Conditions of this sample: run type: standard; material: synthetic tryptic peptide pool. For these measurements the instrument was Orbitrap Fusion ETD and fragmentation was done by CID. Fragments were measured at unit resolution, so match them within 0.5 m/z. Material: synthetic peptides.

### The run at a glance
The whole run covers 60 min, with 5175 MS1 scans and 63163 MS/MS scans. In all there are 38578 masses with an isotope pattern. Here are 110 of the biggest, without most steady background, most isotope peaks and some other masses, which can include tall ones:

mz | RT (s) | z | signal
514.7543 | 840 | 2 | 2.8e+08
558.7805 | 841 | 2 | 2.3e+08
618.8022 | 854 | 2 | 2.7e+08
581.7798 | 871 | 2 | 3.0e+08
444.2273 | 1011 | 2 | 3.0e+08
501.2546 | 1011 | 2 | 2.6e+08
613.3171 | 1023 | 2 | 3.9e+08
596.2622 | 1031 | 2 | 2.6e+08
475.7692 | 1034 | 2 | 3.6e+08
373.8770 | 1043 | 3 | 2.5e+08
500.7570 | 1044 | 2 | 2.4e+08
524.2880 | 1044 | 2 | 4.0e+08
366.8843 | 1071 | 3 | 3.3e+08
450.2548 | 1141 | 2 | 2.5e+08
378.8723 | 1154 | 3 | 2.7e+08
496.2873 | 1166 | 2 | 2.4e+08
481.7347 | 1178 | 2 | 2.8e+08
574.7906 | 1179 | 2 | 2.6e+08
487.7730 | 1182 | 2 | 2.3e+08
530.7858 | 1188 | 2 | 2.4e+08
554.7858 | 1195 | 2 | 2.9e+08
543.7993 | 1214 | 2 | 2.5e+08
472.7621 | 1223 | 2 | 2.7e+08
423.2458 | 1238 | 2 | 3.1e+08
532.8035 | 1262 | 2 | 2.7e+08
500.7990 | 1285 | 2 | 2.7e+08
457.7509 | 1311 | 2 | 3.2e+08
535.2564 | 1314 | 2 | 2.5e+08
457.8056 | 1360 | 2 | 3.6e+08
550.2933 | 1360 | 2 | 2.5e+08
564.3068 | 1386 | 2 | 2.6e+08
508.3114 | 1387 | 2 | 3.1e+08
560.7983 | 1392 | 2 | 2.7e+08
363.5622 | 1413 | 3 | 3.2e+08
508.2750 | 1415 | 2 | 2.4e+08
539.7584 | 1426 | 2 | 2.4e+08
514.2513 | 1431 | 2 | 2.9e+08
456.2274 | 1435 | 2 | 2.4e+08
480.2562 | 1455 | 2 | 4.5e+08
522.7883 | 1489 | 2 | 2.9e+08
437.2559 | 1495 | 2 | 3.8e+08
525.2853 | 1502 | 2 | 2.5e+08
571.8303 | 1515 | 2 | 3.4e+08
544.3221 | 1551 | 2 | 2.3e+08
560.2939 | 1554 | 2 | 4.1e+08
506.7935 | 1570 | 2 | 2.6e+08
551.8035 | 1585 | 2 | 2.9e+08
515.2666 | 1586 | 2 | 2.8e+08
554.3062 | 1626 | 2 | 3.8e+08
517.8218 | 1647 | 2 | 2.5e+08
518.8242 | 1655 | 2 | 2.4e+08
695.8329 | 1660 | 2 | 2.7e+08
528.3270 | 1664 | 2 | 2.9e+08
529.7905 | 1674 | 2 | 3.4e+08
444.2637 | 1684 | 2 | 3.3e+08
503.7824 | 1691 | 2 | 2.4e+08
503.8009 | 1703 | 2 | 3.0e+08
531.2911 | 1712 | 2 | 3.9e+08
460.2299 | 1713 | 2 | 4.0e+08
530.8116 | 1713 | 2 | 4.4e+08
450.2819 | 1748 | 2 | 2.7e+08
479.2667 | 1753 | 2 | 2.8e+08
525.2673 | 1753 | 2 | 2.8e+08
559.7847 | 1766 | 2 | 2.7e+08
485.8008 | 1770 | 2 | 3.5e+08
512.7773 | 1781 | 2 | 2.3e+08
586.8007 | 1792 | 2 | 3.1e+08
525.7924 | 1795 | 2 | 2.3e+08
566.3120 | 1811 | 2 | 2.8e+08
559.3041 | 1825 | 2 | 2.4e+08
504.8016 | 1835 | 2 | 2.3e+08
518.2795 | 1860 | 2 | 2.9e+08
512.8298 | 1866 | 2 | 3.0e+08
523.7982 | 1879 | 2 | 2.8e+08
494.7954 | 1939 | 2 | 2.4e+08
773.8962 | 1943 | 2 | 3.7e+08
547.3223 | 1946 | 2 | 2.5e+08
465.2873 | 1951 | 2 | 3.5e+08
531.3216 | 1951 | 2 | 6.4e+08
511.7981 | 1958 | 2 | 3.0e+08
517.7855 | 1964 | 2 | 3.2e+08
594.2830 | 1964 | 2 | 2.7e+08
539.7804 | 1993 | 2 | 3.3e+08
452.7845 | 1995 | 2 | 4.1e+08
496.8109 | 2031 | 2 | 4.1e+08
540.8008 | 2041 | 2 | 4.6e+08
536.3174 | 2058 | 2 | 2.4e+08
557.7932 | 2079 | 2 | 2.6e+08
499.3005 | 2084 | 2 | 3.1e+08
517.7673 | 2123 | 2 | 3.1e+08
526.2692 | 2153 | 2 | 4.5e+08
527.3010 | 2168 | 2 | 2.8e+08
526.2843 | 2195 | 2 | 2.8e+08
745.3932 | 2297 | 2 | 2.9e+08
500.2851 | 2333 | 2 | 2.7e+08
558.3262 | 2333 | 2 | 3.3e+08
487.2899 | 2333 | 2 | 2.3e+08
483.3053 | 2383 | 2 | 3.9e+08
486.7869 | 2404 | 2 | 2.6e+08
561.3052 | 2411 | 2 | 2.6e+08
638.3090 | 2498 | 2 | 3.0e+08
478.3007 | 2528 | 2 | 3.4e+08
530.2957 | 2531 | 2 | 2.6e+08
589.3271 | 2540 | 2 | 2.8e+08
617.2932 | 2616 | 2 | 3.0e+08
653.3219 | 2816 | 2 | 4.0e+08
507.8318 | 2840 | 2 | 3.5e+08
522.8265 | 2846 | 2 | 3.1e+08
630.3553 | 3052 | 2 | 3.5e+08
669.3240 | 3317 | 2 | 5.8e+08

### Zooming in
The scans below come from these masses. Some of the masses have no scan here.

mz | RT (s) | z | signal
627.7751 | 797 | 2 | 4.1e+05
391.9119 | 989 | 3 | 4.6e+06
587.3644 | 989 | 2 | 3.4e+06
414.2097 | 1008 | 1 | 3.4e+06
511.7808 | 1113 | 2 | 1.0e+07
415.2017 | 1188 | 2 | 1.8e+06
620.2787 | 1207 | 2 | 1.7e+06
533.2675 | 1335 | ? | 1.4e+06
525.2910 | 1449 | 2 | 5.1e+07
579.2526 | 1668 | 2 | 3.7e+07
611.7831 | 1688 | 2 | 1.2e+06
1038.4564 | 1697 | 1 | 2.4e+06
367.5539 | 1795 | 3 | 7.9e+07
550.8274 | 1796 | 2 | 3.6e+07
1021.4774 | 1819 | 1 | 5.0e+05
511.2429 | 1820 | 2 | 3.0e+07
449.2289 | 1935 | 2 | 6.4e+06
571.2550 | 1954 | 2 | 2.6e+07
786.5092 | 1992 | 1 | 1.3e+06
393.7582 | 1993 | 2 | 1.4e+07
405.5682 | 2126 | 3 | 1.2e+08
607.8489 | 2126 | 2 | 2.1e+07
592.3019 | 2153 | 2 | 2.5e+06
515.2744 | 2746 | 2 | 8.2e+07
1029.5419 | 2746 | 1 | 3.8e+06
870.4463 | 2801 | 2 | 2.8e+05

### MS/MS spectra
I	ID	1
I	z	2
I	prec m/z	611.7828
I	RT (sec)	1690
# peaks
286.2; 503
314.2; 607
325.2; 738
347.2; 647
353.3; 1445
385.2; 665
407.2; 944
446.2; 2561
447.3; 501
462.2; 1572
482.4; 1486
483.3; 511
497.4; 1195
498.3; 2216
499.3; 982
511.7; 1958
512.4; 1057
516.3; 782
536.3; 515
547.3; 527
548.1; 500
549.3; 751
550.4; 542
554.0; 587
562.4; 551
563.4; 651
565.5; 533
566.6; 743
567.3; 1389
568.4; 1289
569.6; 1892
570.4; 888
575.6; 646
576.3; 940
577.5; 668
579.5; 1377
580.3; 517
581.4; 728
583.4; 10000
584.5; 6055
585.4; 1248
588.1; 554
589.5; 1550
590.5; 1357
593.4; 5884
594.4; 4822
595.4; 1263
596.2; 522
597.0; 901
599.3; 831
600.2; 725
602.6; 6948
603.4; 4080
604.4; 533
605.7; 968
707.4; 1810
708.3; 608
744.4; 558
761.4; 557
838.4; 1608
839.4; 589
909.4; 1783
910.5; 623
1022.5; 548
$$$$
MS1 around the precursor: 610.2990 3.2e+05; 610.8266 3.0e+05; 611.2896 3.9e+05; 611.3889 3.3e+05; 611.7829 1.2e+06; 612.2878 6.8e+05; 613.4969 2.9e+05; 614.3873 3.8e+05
Call: AEIAMNMGETR 99%
Assignments: 602.6: parent-H2O++, 593.4: y5, 446.2: y8-H2O++, 498.3: b5-H2O, 511.7: y9++, 707.4: y6, 909.4: y8, 838.4: y7, 462.2: y4, 567.3: y10-H2O++, 499.3: b5-H2O isotope, 576.3: y5-NH3 or y10++, 516.3: b5, 385.2: b4, 910.5: y8 isotope, 708.3: y6 isotope, 314.2: b3, 839.4: y7 isotope, 744.4: b7-NH3, 761.4: b7, 1022.5: y9, 286.2: a3

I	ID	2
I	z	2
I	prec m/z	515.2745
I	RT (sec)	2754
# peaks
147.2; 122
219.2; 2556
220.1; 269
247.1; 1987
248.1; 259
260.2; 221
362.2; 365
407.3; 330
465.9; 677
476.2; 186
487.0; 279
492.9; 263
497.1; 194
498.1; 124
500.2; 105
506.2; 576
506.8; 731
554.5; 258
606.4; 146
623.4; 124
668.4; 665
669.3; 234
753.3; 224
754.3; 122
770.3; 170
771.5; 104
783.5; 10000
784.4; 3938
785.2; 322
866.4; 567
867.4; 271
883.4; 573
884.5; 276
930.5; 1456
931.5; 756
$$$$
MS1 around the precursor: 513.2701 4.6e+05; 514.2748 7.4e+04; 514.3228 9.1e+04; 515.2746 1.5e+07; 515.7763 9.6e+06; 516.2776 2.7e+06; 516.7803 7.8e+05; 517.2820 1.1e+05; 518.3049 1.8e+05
Call: VFDNFFIK 99%
Assignments: 783.5: y6, 784.4: y6 isotope, 219.2: a2, 247.1: b2, 930.5: y7, 931.5: y7 isotope, 465.9: y7++, 668.4: y5, 506.2: parent-H2O++, 883.4: b7, 866.4: b7-NH3, 362.2: b3, 407.3: y3, 884.5: b7 isotope, 867.4: b7-NH3 isotope, 554.5: y4, 669.3: y5 isotope, 753.3: b6-NH3, 260.2: y2, 476.2: b4, 770.3: b6, 623.4: b5, 147.2: y1, 754.3: b6-NH3 isotope, 771.5: b6 isotope

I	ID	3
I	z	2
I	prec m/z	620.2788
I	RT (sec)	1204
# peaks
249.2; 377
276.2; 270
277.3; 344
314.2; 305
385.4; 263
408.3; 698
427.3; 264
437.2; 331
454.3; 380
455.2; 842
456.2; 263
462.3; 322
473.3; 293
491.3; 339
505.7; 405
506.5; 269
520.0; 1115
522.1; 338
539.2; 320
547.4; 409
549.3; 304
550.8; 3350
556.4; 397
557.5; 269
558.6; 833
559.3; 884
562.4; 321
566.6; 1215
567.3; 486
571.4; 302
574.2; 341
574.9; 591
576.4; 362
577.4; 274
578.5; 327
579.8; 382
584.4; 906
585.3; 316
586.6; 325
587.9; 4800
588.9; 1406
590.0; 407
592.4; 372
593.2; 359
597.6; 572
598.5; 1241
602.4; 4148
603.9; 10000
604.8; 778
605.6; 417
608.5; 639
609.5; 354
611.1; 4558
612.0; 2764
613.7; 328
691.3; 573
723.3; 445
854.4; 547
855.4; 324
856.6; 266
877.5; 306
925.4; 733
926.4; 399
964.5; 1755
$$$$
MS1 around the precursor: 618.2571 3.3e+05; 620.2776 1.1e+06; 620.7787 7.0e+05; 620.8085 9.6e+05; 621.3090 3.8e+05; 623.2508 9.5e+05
Call: AEIAMNM(+15.99)GETR via the M+1 peak 95%; AEIAM(+15.99)NMGETR via the M+1 peak 5%
Assignments (first sequence): 611.1: parent-H2O++, 520.0: y9++, 584.4: y10++, 925.4: y8, 854.4: y7, 723.3: y6, 926.4: y8 isotope, 855.4: y7 isotope, 462.3: y4, 314.2: b3, 276.2: y2

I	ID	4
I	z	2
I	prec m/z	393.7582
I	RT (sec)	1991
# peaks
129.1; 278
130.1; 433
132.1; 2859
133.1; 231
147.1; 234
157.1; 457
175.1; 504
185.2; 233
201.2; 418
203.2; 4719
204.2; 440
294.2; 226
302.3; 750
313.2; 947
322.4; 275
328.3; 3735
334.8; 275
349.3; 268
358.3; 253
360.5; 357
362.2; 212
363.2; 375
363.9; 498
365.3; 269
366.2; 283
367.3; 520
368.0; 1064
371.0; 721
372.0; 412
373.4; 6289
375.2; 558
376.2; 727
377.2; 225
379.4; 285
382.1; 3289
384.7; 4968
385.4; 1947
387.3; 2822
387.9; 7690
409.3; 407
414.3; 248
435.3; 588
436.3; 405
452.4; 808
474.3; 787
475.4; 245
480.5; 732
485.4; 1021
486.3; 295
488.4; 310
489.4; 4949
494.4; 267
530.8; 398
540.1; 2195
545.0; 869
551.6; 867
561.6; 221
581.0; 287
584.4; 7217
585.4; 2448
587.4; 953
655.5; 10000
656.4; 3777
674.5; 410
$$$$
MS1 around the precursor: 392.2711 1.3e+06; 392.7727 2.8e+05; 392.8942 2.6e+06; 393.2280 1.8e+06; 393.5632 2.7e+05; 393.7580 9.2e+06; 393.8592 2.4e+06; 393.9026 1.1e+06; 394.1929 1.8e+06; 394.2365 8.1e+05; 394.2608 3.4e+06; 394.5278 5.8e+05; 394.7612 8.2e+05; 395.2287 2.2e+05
Call: KAITAVAL 99%
Assignments: 655.5: b7, 584.4: b6, 373.4: y4, 384.7: parent-H2O++, 203.2: y2, 656.4: b7 isotope, 328.3: b7++, 132.1: y1, 585.4: b6 isotope, 485.4: b5, 587.4: y6, 313.2: b3, 474.3: y5, 302.3: y3, 486.3: b5 isotope, 414.3: b4, 475.4: y5 isotope, 185.2: y2-H2O

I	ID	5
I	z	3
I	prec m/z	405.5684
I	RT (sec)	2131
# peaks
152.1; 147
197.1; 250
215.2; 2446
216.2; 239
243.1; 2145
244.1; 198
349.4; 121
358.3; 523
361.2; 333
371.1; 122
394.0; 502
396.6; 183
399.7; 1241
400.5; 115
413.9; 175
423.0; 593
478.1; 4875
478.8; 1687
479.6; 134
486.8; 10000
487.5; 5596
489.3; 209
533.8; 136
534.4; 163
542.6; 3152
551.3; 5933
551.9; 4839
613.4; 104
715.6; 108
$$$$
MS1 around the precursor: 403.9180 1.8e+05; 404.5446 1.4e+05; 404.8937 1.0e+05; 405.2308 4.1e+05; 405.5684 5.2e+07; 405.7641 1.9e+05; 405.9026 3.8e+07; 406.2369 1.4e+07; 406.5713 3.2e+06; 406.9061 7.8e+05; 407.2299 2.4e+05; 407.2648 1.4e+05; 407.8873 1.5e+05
Call: LEQELLKWR 99%
Assignments: 486.8: y7++, 551.3: y8++, 215.2: a2, 243.1: b2, 399.7: parent-H2O+++, 423.0: y6++, 358.3: y5++, 361.2: y2, 489.3: y3

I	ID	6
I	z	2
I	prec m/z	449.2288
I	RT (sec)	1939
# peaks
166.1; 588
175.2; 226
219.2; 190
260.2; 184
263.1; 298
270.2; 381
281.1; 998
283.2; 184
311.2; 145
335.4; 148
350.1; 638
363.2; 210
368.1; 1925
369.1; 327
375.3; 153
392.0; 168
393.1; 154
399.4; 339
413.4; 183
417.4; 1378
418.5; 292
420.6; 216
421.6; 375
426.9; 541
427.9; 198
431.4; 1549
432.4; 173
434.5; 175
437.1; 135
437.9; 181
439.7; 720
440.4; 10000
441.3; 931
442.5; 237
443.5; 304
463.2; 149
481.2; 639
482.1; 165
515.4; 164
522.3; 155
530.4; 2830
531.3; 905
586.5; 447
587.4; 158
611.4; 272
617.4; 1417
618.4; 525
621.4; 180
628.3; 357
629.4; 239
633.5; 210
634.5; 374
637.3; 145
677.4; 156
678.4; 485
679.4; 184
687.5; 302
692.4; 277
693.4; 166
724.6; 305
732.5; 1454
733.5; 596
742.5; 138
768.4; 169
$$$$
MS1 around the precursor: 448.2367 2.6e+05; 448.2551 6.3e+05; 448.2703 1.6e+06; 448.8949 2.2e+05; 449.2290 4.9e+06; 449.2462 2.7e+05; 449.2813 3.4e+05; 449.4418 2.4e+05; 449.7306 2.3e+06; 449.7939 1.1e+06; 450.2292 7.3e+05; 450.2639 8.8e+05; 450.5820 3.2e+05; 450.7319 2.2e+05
Call: RLFLSDM(+15.99) 99%
Assignments: 440.4: parent-H2O++, 530.4: b4, 368.1: y3, 732.5: b6, 617.4: b5, 417.4: b3, 281.1: y2, 531.3: b4 isotope, 481.2: y4, 350.1: y3-H2O, 733.5: b6 isotope, 166.1: y1, 618.4: b5 isotope, 270.2: b2, 628.3: y5, 399.4: b3-H2O, 369.1: y3 isotope, 263.1: y2-H2O, 418.5: b3 isotope, 482.1: y4 isotope

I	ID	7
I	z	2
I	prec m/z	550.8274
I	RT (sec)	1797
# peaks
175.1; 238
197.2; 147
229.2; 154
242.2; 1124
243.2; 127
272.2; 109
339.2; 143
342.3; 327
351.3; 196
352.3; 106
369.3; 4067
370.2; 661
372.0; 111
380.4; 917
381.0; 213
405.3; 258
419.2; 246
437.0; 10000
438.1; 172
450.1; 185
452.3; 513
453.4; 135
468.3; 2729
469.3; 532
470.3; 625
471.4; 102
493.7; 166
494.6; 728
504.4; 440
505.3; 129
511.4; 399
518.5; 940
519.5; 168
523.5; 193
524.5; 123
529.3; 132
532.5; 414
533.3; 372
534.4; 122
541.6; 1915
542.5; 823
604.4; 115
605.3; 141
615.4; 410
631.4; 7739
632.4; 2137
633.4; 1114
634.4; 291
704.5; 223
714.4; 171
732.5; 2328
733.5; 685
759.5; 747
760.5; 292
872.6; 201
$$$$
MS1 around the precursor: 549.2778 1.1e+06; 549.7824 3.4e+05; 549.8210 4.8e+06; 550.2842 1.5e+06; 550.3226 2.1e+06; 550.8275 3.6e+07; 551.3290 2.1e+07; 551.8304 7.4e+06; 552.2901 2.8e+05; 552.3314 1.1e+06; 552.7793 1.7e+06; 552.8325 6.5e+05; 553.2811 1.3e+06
Call: LDLKYVPPR 99%
Assignments: 437.0: y7++, 631.4: y5, 369.3: y3, 468.3: y4, 732.5: b6, 632.4: y5 isotope, 541.6: parent-H2O++, 380.4: y6++, 759.5: y6, 733.5: b6 isotope, 370.2: y3 isotope, 470.3: b4, 469.3: y4 isotope, 452.3: b4-H2O, 615.4: b5-H2O, 342.3: b3, 760.5: y6 isotope, 175.1: y1, 704.5: a6, 872.6: y7, 453.4: b4-H2O isotope, 272.2: y2, 471.4: b4 isotope

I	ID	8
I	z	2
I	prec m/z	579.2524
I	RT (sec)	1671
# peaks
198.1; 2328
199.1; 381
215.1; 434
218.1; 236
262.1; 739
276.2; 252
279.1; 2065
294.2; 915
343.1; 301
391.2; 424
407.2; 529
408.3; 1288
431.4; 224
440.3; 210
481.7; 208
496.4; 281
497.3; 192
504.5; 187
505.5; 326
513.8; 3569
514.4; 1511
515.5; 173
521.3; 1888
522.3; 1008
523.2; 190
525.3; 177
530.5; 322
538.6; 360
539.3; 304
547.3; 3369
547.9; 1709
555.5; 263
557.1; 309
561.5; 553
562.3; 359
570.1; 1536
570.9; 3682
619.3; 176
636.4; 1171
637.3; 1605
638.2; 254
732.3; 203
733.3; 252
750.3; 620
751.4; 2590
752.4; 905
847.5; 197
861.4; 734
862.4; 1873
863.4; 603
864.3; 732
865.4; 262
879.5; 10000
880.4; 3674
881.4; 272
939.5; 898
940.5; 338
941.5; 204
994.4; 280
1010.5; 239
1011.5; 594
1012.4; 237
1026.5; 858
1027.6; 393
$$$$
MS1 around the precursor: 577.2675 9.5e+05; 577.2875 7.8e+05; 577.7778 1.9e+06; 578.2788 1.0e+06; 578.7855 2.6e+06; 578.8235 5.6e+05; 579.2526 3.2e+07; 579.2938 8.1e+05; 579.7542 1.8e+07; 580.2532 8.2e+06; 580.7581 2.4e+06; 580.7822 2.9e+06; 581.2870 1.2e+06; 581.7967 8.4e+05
Call: MM(+15.99)QDDLNFK 90%; M(+15.99)MQDDLNFK 5%
Assignments (first sequence): 879.5: y7, 880.4: y7 isotope, 513.8: y8++, 751.4: y6, 279.1: b2, 521.3: y4, 862.4: y7-NH3, 637.3: b5, 570.1: parent-H2O++, 408.3: y3, 636.4: y5, 294.2: y2, 752.4: y6 isotope, 1026.5: y8, 861.4: y7-H2O, 864.3: b7, 750.3: b6, 863.4: y7-NH3 isotope, 1011.5: b8, 407.2: b3, 391.2: y3-NH3, 1027.6: y8 isotope, 994.4: b8-NH3, 865.4: b7 isotope, 638.2: b5 isotope, 276.2: y2-H2O, 733.3: b6-NH3, 1012.4: b8 isotope, 440.3: y7++, 732.3: b6-H2O

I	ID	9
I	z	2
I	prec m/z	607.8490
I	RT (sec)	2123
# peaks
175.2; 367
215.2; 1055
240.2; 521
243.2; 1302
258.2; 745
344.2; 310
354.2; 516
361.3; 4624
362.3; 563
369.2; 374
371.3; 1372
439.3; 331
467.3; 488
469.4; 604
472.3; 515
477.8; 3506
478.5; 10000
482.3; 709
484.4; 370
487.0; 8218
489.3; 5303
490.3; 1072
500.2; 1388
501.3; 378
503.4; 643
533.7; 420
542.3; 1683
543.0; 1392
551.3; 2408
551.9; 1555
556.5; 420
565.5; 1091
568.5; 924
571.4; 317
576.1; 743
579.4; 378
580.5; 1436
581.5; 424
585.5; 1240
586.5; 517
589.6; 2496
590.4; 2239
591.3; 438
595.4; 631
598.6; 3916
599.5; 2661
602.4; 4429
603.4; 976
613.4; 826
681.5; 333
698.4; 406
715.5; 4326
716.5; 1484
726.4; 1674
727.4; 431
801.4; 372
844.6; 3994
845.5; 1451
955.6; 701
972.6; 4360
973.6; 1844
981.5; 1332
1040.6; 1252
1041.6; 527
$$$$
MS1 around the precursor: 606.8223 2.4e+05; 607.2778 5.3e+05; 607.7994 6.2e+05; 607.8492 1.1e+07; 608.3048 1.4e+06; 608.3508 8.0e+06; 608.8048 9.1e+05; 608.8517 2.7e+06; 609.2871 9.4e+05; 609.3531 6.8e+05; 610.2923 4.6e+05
The same neutral mass as scan 5, at another charge and at about the same time. The peaks in common include scan 5's b2, y2, y3, y7++ and y8++.
Call: LEQELLKWR 99%
Assignments: 487.0: y7++, 489.3: y3, 361.3: y2, 602.4: y4, 972.6: y7, 715.5: y5, 844.6: y6, 598.6: parent-H2O++, 551.3: y8++, 973.6: y7 isotope, 542.3: y8-H2O++, 726.4: b6, 716.5: y5 isotope, 845.5: y6 isotope, 500.2: b4, 371.3: b3, 243.2: b2, 1040.6: b8, 585.5: y4-NH3 or a5, 490.3: y3 isotope, 215.2: a2, 603.4: y4 isotope, 613.4: b5, 482.3: b4-H2O, 955.6: y7-NH3, 595.4: b5-H2O, 362.3: y2 isotope, 1041.6: b8 isotope, 354.2: b3-NH3, 727.4: b6 isotope, 501.3: b4 isotope, 175.2: y1, 344.2: y2-NH3

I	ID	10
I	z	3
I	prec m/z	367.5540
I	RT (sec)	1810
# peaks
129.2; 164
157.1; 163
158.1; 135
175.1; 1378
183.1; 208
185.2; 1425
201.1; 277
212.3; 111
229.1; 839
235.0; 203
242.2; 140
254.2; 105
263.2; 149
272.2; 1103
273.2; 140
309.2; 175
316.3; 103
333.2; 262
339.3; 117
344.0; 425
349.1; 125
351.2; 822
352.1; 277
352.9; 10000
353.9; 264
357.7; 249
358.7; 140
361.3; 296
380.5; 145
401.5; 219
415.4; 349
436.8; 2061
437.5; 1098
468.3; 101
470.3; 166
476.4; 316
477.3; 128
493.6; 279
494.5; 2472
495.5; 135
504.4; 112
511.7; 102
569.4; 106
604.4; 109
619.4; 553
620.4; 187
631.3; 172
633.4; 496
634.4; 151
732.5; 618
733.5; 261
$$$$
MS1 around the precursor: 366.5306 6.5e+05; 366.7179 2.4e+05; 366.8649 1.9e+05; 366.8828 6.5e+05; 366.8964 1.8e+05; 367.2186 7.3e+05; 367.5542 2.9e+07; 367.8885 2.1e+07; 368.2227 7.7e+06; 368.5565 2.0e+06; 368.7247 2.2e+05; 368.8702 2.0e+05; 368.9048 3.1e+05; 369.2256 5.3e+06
Same neutral mass as scan 7, at another charge and at about the same time. The peaks in common include that scan's b6, y1, y2 and y7++.
Call: LDLKYVPPR 99%
Assignments: 494.5: y8++, 436.8: y7++, 185.2: y3++, 175.1: y1, 272.2: y2, 229.1: b2, 351.2: y3-H2O, 732.5: b6, 633.4: b5, 415.4: b7++, 201.1: a2, 352.1: y3-H2O isotope, 733.5: b6 isotope, 357.7: b6-H2O++, 634.4: b5 isotope

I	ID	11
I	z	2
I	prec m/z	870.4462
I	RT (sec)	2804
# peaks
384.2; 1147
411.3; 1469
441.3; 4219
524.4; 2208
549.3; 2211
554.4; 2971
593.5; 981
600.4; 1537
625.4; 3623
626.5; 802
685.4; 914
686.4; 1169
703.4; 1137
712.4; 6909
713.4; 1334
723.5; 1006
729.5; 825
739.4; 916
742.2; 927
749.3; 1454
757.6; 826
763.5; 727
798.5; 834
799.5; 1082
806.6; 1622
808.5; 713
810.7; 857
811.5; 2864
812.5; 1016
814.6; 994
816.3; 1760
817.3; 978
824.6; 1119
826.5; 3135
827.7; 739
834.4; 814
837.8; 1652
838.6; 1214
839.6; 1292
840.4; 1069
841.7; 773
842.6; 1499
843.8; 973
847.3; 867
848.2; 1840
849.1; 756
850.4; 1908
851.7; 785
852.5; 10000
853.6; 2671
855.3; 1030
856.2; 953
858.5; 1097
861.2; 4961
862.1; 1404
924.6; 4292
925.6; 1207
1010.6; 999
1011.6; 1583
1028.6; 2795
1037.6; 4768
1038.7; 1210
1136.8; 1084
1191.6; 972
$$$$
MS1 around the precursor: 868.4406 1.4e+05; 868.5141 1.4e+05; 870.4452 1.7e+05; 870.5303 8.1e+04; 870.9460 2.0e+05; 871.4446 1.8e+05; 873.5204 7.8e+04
Call: LEC(+57.02)NSVILVYC(+57.02)TLR 99%
Assignments: 712.4: y5, 861.2: parent-H2O++, 1037.6: y8, 924.6: y7, 811.5: y6, 1028.6: b9, 549.3: y4, 1011.6: b9-NH3, 713.4: y5 isotope, 1038.7: y8 isotope, 925.6: y7 isotope, 686.4: b6-NH3, 703.4: b6, 1136.8: y9, 799.5: b7-NH3, 812.5: y6 isotope, 1010.6: b9-H2O, 1191.6: b10, 685.4: b6-H2O, 798.5: b7-H2O

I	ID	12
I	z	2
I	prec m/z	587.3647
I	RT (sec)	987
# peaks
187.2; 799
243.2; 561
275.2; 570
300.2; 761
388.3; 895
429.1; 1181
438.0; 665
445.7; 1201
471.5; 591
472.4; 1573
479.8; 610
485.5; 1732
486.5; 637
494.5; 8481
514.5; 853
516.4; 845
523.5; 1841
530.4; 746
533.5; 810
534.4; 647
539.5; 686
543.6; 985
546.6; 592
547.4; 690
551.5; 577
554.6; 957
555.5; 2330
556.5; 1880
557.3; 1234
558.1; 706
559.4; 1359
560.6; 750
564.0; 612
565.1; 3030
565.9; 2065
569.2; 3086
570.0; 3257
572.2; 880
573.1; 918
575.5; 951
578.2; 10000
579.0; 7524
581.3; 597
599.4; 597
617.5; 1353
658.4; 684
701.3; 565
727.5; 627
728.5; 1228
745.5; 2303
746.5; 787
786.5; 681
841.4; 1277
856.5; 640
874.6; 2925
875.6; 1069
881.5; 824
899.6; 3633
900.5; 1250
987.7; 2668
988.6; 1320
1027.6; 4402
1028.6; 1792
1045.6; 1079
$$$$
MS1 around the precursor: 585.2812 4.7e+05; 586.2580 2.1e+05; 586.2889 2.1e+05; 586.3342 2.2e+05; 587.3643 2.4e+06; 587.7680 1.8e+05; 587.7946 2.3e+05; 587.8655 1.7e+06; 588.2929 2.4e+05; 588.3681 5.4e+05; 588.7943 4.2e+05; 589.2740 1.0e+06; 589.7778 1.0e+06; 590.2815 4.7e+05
Call: SVLEQTKLKK 99%
Assignments: 578.2: parent-H2O++, 494.5: y8++, 1027.6: b9, 899.6: b8, 874.6: y7, 987.7: y8, 745.5: y6, 1028.6: b9 isotope, 485.5: y8-H2O++, 617.5: y5, 988.6: y8 isotope, 900.5: b8 isotope, 728.5: y6-NH3, 875.6: y7 isotope, 388.3: y3, 514.5: b9++, 516.4: y4, 881.5: b8-H2O, 187.2: b2, 746.5: y6 isotope, 300.2: b3, 539.5: b5-H2O, 658.4: b6, 786.5: b7, 438.0: y7++, 856.5: y7-H2O, 727.5: y6-H2O, 599.4: y5-H2O, 275.2: y2

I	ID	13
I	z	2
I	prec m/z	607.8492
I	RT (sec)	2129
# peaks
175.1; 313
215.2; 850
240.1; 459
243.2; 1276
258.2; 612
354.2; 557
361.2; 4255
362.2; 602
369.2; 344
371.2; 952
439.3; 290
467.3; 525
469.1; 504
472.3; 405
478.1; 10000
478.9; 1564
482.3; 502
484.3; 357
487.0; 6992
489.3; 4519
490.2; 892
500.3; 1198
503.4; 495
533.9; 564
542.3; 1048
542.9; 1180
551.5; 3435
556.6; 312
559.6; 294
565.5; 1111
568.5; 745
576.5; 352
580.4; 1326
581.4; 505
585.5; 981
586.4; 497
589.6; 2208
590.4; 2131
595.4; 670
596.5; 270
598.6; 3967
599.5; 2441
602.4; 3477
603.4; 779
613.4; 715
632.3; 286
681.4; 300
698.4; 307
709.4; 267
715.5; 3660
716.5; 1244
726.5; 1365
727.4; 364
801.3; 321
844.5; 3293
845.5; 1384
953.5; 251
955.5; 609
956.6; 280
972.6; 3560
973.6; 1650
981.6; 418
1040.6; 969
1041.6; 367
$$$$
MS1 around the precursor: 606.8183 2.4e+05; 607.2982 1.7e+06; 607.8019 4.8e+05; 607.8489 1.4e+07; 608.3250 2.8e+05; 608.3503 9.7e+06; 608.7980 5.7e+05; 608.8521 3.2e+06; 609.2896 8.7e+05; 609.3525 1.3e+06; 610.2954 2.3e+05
Same precursor as scan 9 and at about the same time. Recurring here: that scan's y2, y3, y4, y5, y6, y7, y7++ and y8++.
Call: LEQELLKWR 99%
Assignments: 487.0: y7++, 489.3: y3, 361.2: y2, 598.6: parent-H2O++, 715.5: y5, 972.6: y7, 602.4: y4, 551.5: y8++, 844.5: y6, 973.6: y7 isotope, 845.5: y6 isotope, 726.5: b6, 243.2: b2, 716.5: y5 isotope, 500.3: b4, 542.3: y8-H2O++, 1040.6: b8, 371.2: b3, 490.2: y3 isotope, 215.2: a2, 603.4: y4 isotope, 613.4: b5, 595.4: b5-H2O, 955.5: y7-NH3, 362.2: y2 isotope, 354.2: b3-NH3, 482.3: b4-H2O, 1041.6: b8 isotope, 727.4: b6 isotope, 175.1: y1, 956.6: y7-NH3 isotope, 709.4: b6-NH3

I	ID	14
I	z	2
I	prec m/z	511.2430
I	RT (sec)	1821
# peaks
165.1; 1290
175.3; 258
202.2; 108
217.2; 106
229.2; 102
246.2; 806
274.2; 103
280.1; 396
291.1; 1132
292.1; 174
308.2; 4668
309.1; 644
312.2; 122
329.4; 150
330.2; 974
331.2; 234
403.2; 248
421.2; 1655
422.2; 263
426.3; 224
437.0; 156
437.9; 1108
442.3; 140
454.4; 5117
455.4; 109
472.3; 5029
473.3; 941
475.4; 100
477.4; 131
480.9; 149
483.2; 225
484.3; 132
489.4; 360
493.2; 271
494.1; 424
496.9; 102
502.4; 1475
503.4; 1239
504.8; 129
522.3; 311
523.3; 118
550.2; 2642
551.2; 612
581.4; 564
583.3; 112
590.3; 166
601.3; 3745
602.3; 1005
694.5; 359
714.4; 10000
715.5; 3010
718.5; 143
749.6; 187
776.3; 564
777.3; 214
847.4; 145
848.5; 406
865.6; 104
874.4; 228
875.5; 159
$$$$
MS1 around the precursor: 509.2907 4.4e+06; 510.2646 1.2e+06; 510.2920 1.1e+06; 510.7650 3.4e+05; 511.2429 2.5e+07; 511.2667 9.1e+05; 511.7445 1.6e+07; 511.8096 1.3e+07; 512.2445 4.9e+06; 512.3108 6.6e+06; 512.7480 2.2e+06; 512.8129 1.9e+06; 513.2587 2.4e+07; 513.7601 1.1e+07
Call: FC(+57.02)LEPEAR 99%
Assignments: 714.4: y6, 472.3: y4, 308.2: b2, 601.3: y5, 715.5: y6 isotope, 550.2: b4, 421.2: b3, 502.4: parent-H2O++, 291.1: b2-NH3, 437.9: y7++, 602.3: y5 isotope, 473.3: y4 isotope, 246.2: y2, 551.2: b4 isotope, 776.3: b6, 280.1: a2, 522.3: a4, 422.2: b3 isotope, 175.3: y1, 403.2: b3-H2O, 874.4: y7, 777.3: b6 isotope, 875.5: y7 isotope

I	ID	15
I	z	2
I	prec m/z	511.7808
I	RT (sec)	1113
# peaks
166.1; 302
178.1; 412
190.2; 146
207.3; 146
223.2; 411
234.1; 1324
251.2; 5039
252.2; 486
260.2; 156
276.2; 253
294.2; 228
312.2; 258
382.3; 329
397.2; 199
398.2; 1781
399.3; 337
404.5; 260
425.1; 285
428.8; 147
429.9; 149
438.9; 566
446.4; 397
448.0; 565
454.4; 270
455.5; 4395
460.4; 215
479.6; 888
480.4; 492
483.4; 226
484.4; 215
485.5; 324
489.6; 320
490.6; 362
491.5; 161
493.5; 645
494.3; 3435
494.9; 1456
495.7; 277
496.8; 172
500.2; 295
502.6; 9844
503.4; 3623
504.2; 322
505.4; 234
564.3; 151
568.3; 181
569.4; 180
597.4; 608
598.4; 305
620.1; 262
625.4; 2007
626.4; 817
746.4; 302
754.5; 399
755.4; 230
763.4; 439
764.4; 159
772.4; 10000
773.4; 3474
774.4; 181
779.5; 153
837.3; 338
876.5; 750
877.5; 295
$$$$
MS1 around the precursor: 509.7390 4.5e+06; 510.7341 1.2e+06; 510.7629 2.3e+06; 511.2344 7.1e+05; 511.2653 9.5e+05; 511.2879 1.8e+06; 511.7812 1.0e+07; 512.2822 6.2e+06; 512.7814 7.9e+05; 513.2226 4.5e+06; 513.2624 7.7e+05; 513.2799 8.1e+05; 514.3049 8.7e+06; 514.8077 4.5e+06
Call: LHFGNGHLK 99%
Assignments: 772.4: y7, 502.6: parent-H2O++, 251.2: b2, 455.5: y8++, 773.4: y7 isotope, 625.4: y6, 398.2: b3, 234.1: b2-NH3, 626.4: b6, 876.5: b8, 763.4: b7, 223.2: a2, 754.5: y7-H2O, 399.3: b3 isotope, 746.4: b7-NH3, 877.5: b8 isotope, 454.4: y4, 764.4: b7 isotope, 260.2: y2

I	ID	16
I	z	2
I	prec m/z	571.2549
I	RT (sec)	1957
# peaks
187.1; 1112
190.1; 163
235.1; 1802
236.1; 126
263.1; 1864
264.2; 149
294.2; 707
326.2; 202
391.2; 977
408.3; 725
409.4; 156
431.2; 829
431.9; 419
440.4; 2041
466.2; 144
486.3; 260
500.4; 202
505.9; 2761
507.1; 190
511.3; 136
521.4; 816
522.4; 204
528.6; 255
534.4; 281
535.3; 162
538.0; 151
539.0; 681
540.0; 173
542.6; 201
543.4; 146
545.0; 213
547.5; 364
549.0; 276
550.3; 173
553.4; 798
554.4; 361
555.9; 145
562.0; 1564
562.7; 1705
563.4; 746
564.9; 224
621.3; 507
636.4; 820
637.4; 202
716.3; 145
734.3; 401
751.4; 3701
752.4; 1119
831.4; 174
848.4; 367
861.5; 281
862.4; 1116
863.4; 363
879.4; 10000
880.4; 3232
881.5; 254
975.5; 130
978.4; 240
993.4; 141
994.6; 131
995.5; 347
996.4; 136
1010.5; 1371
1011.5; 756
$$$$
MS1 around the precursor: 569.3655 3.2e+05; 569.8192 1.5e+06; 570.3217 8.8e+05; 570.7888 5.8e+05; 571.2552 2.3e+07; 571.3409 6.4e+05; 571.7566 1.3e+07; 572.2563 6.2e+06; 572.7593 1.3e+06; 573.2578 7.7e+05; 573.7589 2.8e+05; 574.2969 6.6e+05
Relative to scan 8, this peptide measures about 15.99 Da lighter. Shared peaks include scan 8's y2, y3, y4, y5, y6, y7 and y7++. Shifted by that mass: that scan's b2 to 263.1, b3 to 391.2, b5 to 621.3, b6 to 734.3, b7 to 848.4.
Call: MMQDDLNFK 99%
Assignments: 879.4: y7, 751.4: y6, 880.4: y7 isotope, 505.9: y8++, 440.4: y7++, 263.1: b2, 235.1: a2, 562.0: parent-H2O++, 1010.5: y8, 752.4: y6 isotope, 862.4: y7-NH3, 391.2: b3, 431.2: y7-H2O++, 636.4: y5, 521.4: y4, 1011.5: y8 isotope, 408.3: y3, 294.2: y2, 621.3: b5, 734.3: b6, 848.4: b7, 863.4: y7-NH3 isotope, 995.5: b8, 861.5: y7-H2O, 978.4: b8-NH3, 522.4: y4 isotope, 637.4: y5 isotope, 409.4: y3 isotope, 716.3: b6-H2O, 996.4: b8 isotope

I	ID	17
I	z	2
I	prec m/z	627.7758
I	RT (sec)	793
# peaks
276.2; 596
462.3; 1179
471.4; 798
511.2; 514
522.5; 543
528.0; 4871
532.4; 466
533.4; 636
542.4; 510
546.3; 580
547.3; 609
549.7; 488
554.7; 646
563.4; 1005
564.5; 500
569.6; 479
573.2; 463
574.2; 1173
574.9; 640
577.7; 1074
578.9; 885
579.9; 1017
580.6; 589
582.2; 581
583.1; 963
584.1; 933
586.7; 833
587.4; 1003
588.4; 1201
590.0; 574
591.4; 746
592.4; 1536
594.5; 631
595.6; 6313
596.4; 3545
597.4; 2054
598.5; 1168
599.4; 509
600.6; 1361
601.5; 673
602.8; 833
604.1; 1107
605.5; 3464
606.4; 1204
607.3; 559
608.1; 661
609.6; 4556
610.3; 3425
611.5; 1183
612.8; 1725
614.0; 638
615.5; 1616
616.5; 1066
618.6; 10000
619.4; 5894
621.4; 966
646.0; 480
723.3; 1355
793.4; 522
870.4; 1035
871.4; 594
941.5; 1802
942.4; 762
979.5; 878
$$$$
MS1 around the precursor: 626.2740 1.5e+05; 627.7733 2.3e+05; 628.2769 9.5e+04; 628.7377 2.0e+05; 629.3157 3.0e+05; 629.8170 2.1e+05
Against scan 1, the neutral mass is about 31.99 Da heavier. The peaks in common include that scan's y4. Moved by the same mass, divided by the ion's charge: scan 1's b7 to 793.4, y7 to 870.4, y8 to 941.5, y9++ to 528.0.
Call: AEIAM(+15.99)NM(+15.99)GETR 99%
Assignments: 618.6: parent-H2O++, 528.0: y9++, 609.6: y5, 941.5: y8, 592.4: y10++ or y5-NH3, 723.3: y6, 462.3: y4, 870.4: y7, 979.5: b9, 471.4: y8++, 942.4: y8 isotope, 276.2: y2, 871.4: y7 isotope, 793.4: b7, 532.4: b5

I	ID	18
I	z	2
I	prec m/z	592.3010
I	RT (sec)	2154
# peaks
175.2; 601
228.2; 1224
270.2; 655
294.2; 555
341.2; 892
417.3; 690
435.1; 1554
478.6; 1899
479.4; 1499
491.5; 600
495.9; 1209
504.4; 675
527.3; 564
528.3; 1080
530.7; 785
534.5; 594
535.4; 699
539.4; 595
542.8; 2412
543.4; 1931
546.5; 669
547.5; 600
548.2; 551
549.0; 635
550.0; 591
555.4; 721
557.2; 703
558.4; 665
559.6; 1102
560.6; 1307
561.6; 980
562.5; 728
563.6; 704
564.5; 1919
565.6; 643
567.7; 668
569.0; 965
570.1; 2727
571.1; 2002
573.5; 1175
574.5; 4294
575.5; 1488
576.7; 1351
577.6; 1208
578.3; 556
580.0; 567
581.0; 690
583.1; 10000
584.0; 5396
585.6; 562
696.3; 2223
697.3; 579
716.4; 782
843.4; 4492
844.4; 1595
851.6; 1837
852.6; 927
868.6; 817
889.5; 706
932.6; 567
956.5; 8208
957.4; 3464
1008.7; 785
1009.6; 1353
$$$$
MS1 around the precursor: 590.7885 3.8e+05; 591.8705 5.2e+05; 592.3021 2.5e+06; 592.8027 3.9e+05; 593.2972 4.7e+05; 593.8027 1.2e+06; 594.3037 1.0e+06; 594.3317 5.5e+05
Call: unknown

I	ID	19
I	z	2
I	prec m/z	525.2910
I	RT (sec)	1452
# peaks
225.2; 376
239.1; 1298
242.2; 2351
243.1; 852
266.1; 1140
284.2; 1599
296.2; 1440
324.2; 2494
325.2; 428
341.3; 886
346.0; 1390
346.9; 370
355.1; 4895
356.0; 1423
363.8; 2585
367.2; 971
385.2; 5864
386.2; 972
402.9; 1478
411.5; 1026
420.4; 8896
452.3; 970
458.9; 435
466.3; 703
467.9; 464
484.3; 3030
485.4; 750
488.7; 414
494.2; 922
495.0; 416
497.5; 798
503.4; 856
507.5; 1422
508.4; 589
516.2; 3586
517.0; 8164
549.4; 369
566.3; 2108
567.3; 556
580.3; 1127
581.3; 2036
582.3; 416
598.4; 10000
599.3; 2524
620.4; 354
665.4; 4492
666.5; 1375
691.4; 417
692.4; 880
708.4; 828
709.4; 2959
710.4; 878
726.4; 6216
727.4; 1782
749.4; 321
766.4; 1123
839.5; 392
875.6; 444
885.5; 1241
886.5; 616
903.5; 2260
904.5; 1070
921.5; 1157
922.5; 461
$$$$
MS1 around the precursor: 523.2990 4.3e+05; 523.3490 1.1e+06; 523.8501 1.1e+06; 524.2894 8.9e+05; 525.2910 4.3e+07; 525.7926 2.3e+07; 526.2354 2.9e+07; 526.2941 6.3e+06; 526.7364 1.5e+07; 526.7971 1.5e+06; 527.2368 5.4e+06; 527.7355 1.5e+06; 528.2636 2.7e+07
Call: (-17.03)-QVIQNVTHK 99%
Assignments: 598.4: y5, 420.4: y7++, 726.4: y6, 385.2: y3, 665.4: b6, 516.2: parent-H2O++, 484.3: y4, 709.4: y6-NH3, 363.8: y6++, 599.3: y5 isotope, 324.2: b3, 903.5: b8, 566.3: b5, 581.3: y5-NH3, 727.4: y6 isotope, 284.2: y2, 296.2: a3, 666.5: b6 isotope, 885.5: b8-H2O, 266.1: y2-H2O, 580.3: y5-H2O, 766.4: b7, 904.5: b8 isotope, 386.2: y3 isotope, 367.2: y3-H2O, 452.3: b4, 710.4: y6-NH3 isotope, 708.4: y6-H2O, 485.4: y4 isotope, 466.3: y4-H2O, 567.3: b5 isotope, 875.6: a8, 582.3: y5-NH3 isotope, 839.5: y7, 549.4: b5-NH3, 749.4: b7-NH3

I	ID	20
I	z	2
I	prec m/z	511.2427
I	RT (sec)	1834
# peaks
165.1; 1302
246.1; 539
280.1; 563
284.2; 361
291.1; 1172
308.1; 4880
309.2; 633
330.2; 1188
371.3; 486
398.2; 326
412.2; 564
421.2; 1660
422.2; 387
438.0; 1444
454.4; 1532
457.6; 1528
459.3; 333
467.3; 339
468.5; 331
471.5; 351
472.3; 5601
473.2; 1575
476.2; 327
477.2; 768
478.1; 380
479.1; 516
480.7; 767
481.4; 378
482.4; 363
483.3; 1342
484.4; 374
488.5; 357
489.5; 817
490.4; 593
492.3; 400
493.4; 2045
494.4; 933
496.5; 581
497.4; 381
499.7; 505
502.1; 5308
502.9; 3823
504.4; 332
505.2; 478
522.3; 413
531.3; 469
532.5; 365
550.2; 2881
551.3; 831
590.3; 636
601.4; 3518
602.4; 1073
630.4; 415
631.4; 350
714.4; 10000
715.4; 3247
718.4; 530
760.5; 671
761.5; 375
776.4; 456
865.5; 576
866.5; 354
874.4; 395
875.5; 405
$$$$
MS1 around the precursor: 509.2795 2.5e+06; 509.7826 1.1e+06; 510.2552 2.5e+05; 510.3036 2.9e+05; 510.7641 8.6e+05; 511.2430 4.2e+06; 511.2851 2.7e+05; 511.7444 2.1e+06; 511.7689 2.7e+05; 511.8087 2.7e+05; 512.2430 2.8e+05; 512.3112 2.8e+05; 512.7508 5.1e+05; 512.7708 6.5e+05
The same precursor as scan 14 and at about the same time. The peaks in common include scan 14's b4, b6, y2, y4, y5, y6, y7 and y7++.
Call: FC(+57.02)LEPEAR 99%
Assignments: 714.4: y6, 472.3: y4, 502.1: parent-H2O++, 308.1: b2, 601.4: y5, 715.4: y6 isotope, 550.2: b4, 421.2: b3, 473.2: y4 isotope, 454.4: y4-H2O, 438.0: y7++, 291.1: b2-NH3, 602.4: y5 isotope, 551.3: b4 isotope, 280.1: a2, 246.1: y2, 776.4: b6, 522.3: a4, 874.4: y7, 422.2: b3 isotope

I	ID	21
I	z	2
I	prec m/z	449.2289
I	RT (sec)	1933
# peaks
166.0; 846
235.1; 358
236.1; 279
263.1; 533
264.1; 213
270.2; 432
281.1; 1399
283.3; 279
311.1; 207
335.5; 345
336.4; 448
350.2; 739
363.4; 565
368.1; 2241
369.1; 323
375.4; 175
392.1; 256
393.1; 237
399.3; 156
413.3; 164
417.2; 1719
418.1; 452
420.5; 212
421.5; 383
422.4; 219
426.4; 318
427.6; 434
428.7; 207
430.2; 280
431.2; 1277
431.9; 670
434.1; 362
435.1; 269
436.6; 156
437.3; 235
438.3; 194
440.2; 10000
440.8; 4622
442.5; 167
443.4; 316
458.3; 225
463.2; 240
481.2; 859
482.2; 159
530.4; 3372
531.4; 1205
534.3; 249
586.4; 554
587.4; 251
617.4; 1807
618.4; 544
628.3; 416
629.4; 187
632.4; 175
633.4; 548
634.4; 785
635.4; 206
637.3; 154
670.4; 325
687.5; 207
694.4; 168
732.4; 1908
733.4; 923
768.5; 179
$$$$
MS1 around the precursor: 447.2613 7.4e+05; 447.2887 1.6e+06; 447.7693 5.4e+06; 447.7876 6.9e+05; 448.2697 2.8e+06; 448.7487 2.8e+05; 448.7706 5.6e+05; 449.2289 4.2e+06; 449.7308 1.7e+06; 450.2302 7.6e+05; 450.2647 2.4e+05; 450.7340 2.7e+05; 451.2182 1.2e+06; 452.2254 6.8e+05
Same precursor as scan 6 and at about the same time. Shared peaks include scan 6's b4, b5, b6, y1, y2, y3, y4 and y5.
Call: RLFLSDM(+15.99) 99%
Assignments: 440.2: parent-H2O++, 530.4: b4, 368.1: y3, 732.4: b6, 617.4: b5, 417.2: b3, 281.1: y2, 531.4: b4 isotope, 733.4: b6 isotope, 481.2: y4, 166.0: y1, 350.2: y3-H2O, 618.4: b5 isotope, 263.1: y2-H2O, 418.1: b3 isotope, 270.2: b2, 628.3: y5, 369.1: y3 isotope, 463.2: y4-H2O, 629.4: y5 isotope, 482.2: y4 isotope

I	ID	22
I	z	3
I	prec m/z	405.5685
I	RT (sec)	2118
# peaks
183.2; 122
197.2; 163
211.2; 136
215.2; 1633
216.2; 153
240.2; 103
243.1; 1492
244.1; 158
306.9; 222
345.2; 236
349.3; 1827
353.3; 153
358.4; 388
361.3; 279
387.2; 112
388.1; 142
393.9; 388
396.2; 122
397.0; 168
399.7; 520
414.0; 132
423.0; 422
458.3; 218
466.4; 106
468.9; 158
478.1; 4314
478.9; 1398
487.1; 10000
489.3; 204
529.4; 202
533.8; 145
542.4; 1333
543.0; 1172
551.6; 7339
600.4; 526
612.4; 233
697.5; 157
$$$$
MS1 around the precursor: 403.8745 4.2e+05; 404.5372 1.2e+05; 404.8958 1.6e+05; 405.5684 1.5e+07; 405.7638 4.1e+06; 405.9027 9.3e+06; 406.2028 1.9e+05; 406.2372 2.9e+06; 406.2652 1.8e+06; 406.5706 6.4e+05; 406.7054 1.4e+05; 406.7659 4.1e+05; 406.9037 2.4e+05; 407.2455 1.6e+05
The same neutral mass as scan 13, in a different charge state and at about the same time. Recurring here: scan 13's b2, y2, y3, y7++ and y8++.
Call: LEQELLKWR 99%
Assignments: 487.1: y7++, 551.6: y8++, 215.2: a2, 243.1: b2, 542.4: y8-H2O++, 399.7: parent-H2O+++, 423.0: y6++, 358.4: y5++, 361.3: y2, 489.3: y3

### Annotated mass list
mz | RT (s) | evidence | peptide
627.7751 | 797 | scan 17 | AEIAM(+15.99)NM(+15.99)GETR
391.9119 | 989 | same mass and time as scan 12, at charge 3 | SVLEQTKLKK
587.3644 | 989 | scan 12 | SVLEQTKLKK
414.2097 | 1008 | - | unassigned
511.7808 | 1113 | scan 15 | LHFGNGHLK
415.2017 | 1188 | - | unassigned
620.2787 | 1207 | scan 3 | AEIAMNM(+15.99)GETR via the M+1 peak (site uncertain)
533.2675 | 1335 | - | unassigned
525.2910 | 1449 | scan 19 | (-17.03)-QVIQNVTHK
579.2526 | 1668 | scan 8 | MM(+15.99)QDDLNFK (site uncertain)
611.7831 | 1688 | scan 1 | AEIAMNMGETR
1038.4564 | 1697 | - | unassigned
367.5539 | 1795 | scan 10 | LDLKYVPPR
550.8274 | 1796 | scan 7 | LDLKYVPPR
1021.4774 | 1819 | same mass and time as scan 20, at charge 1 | FC(+57.02)LEPEAR
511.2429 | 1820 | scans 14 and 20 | FC(+57.02)LEPEAR
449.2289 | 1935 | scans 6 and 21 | RLFLSDM(+15.99)
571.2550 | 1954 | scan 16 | MMQDDLNFK
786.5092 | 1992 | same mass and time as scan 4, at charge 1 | KAITAVAL
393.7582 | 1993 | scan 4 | KAITAVAL
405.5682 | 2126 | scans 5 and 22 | LEQELLKWR
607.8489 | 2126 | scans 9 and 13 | LEQELLKWR
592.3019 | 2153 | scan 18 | unassigned
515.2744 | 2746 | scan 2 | VFDNFFIK
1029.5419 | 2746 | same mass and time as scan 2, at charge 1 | VFDNFFIK
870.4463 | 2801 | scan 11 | LEC(+57.02)NSVILVYC(+57.02)TLR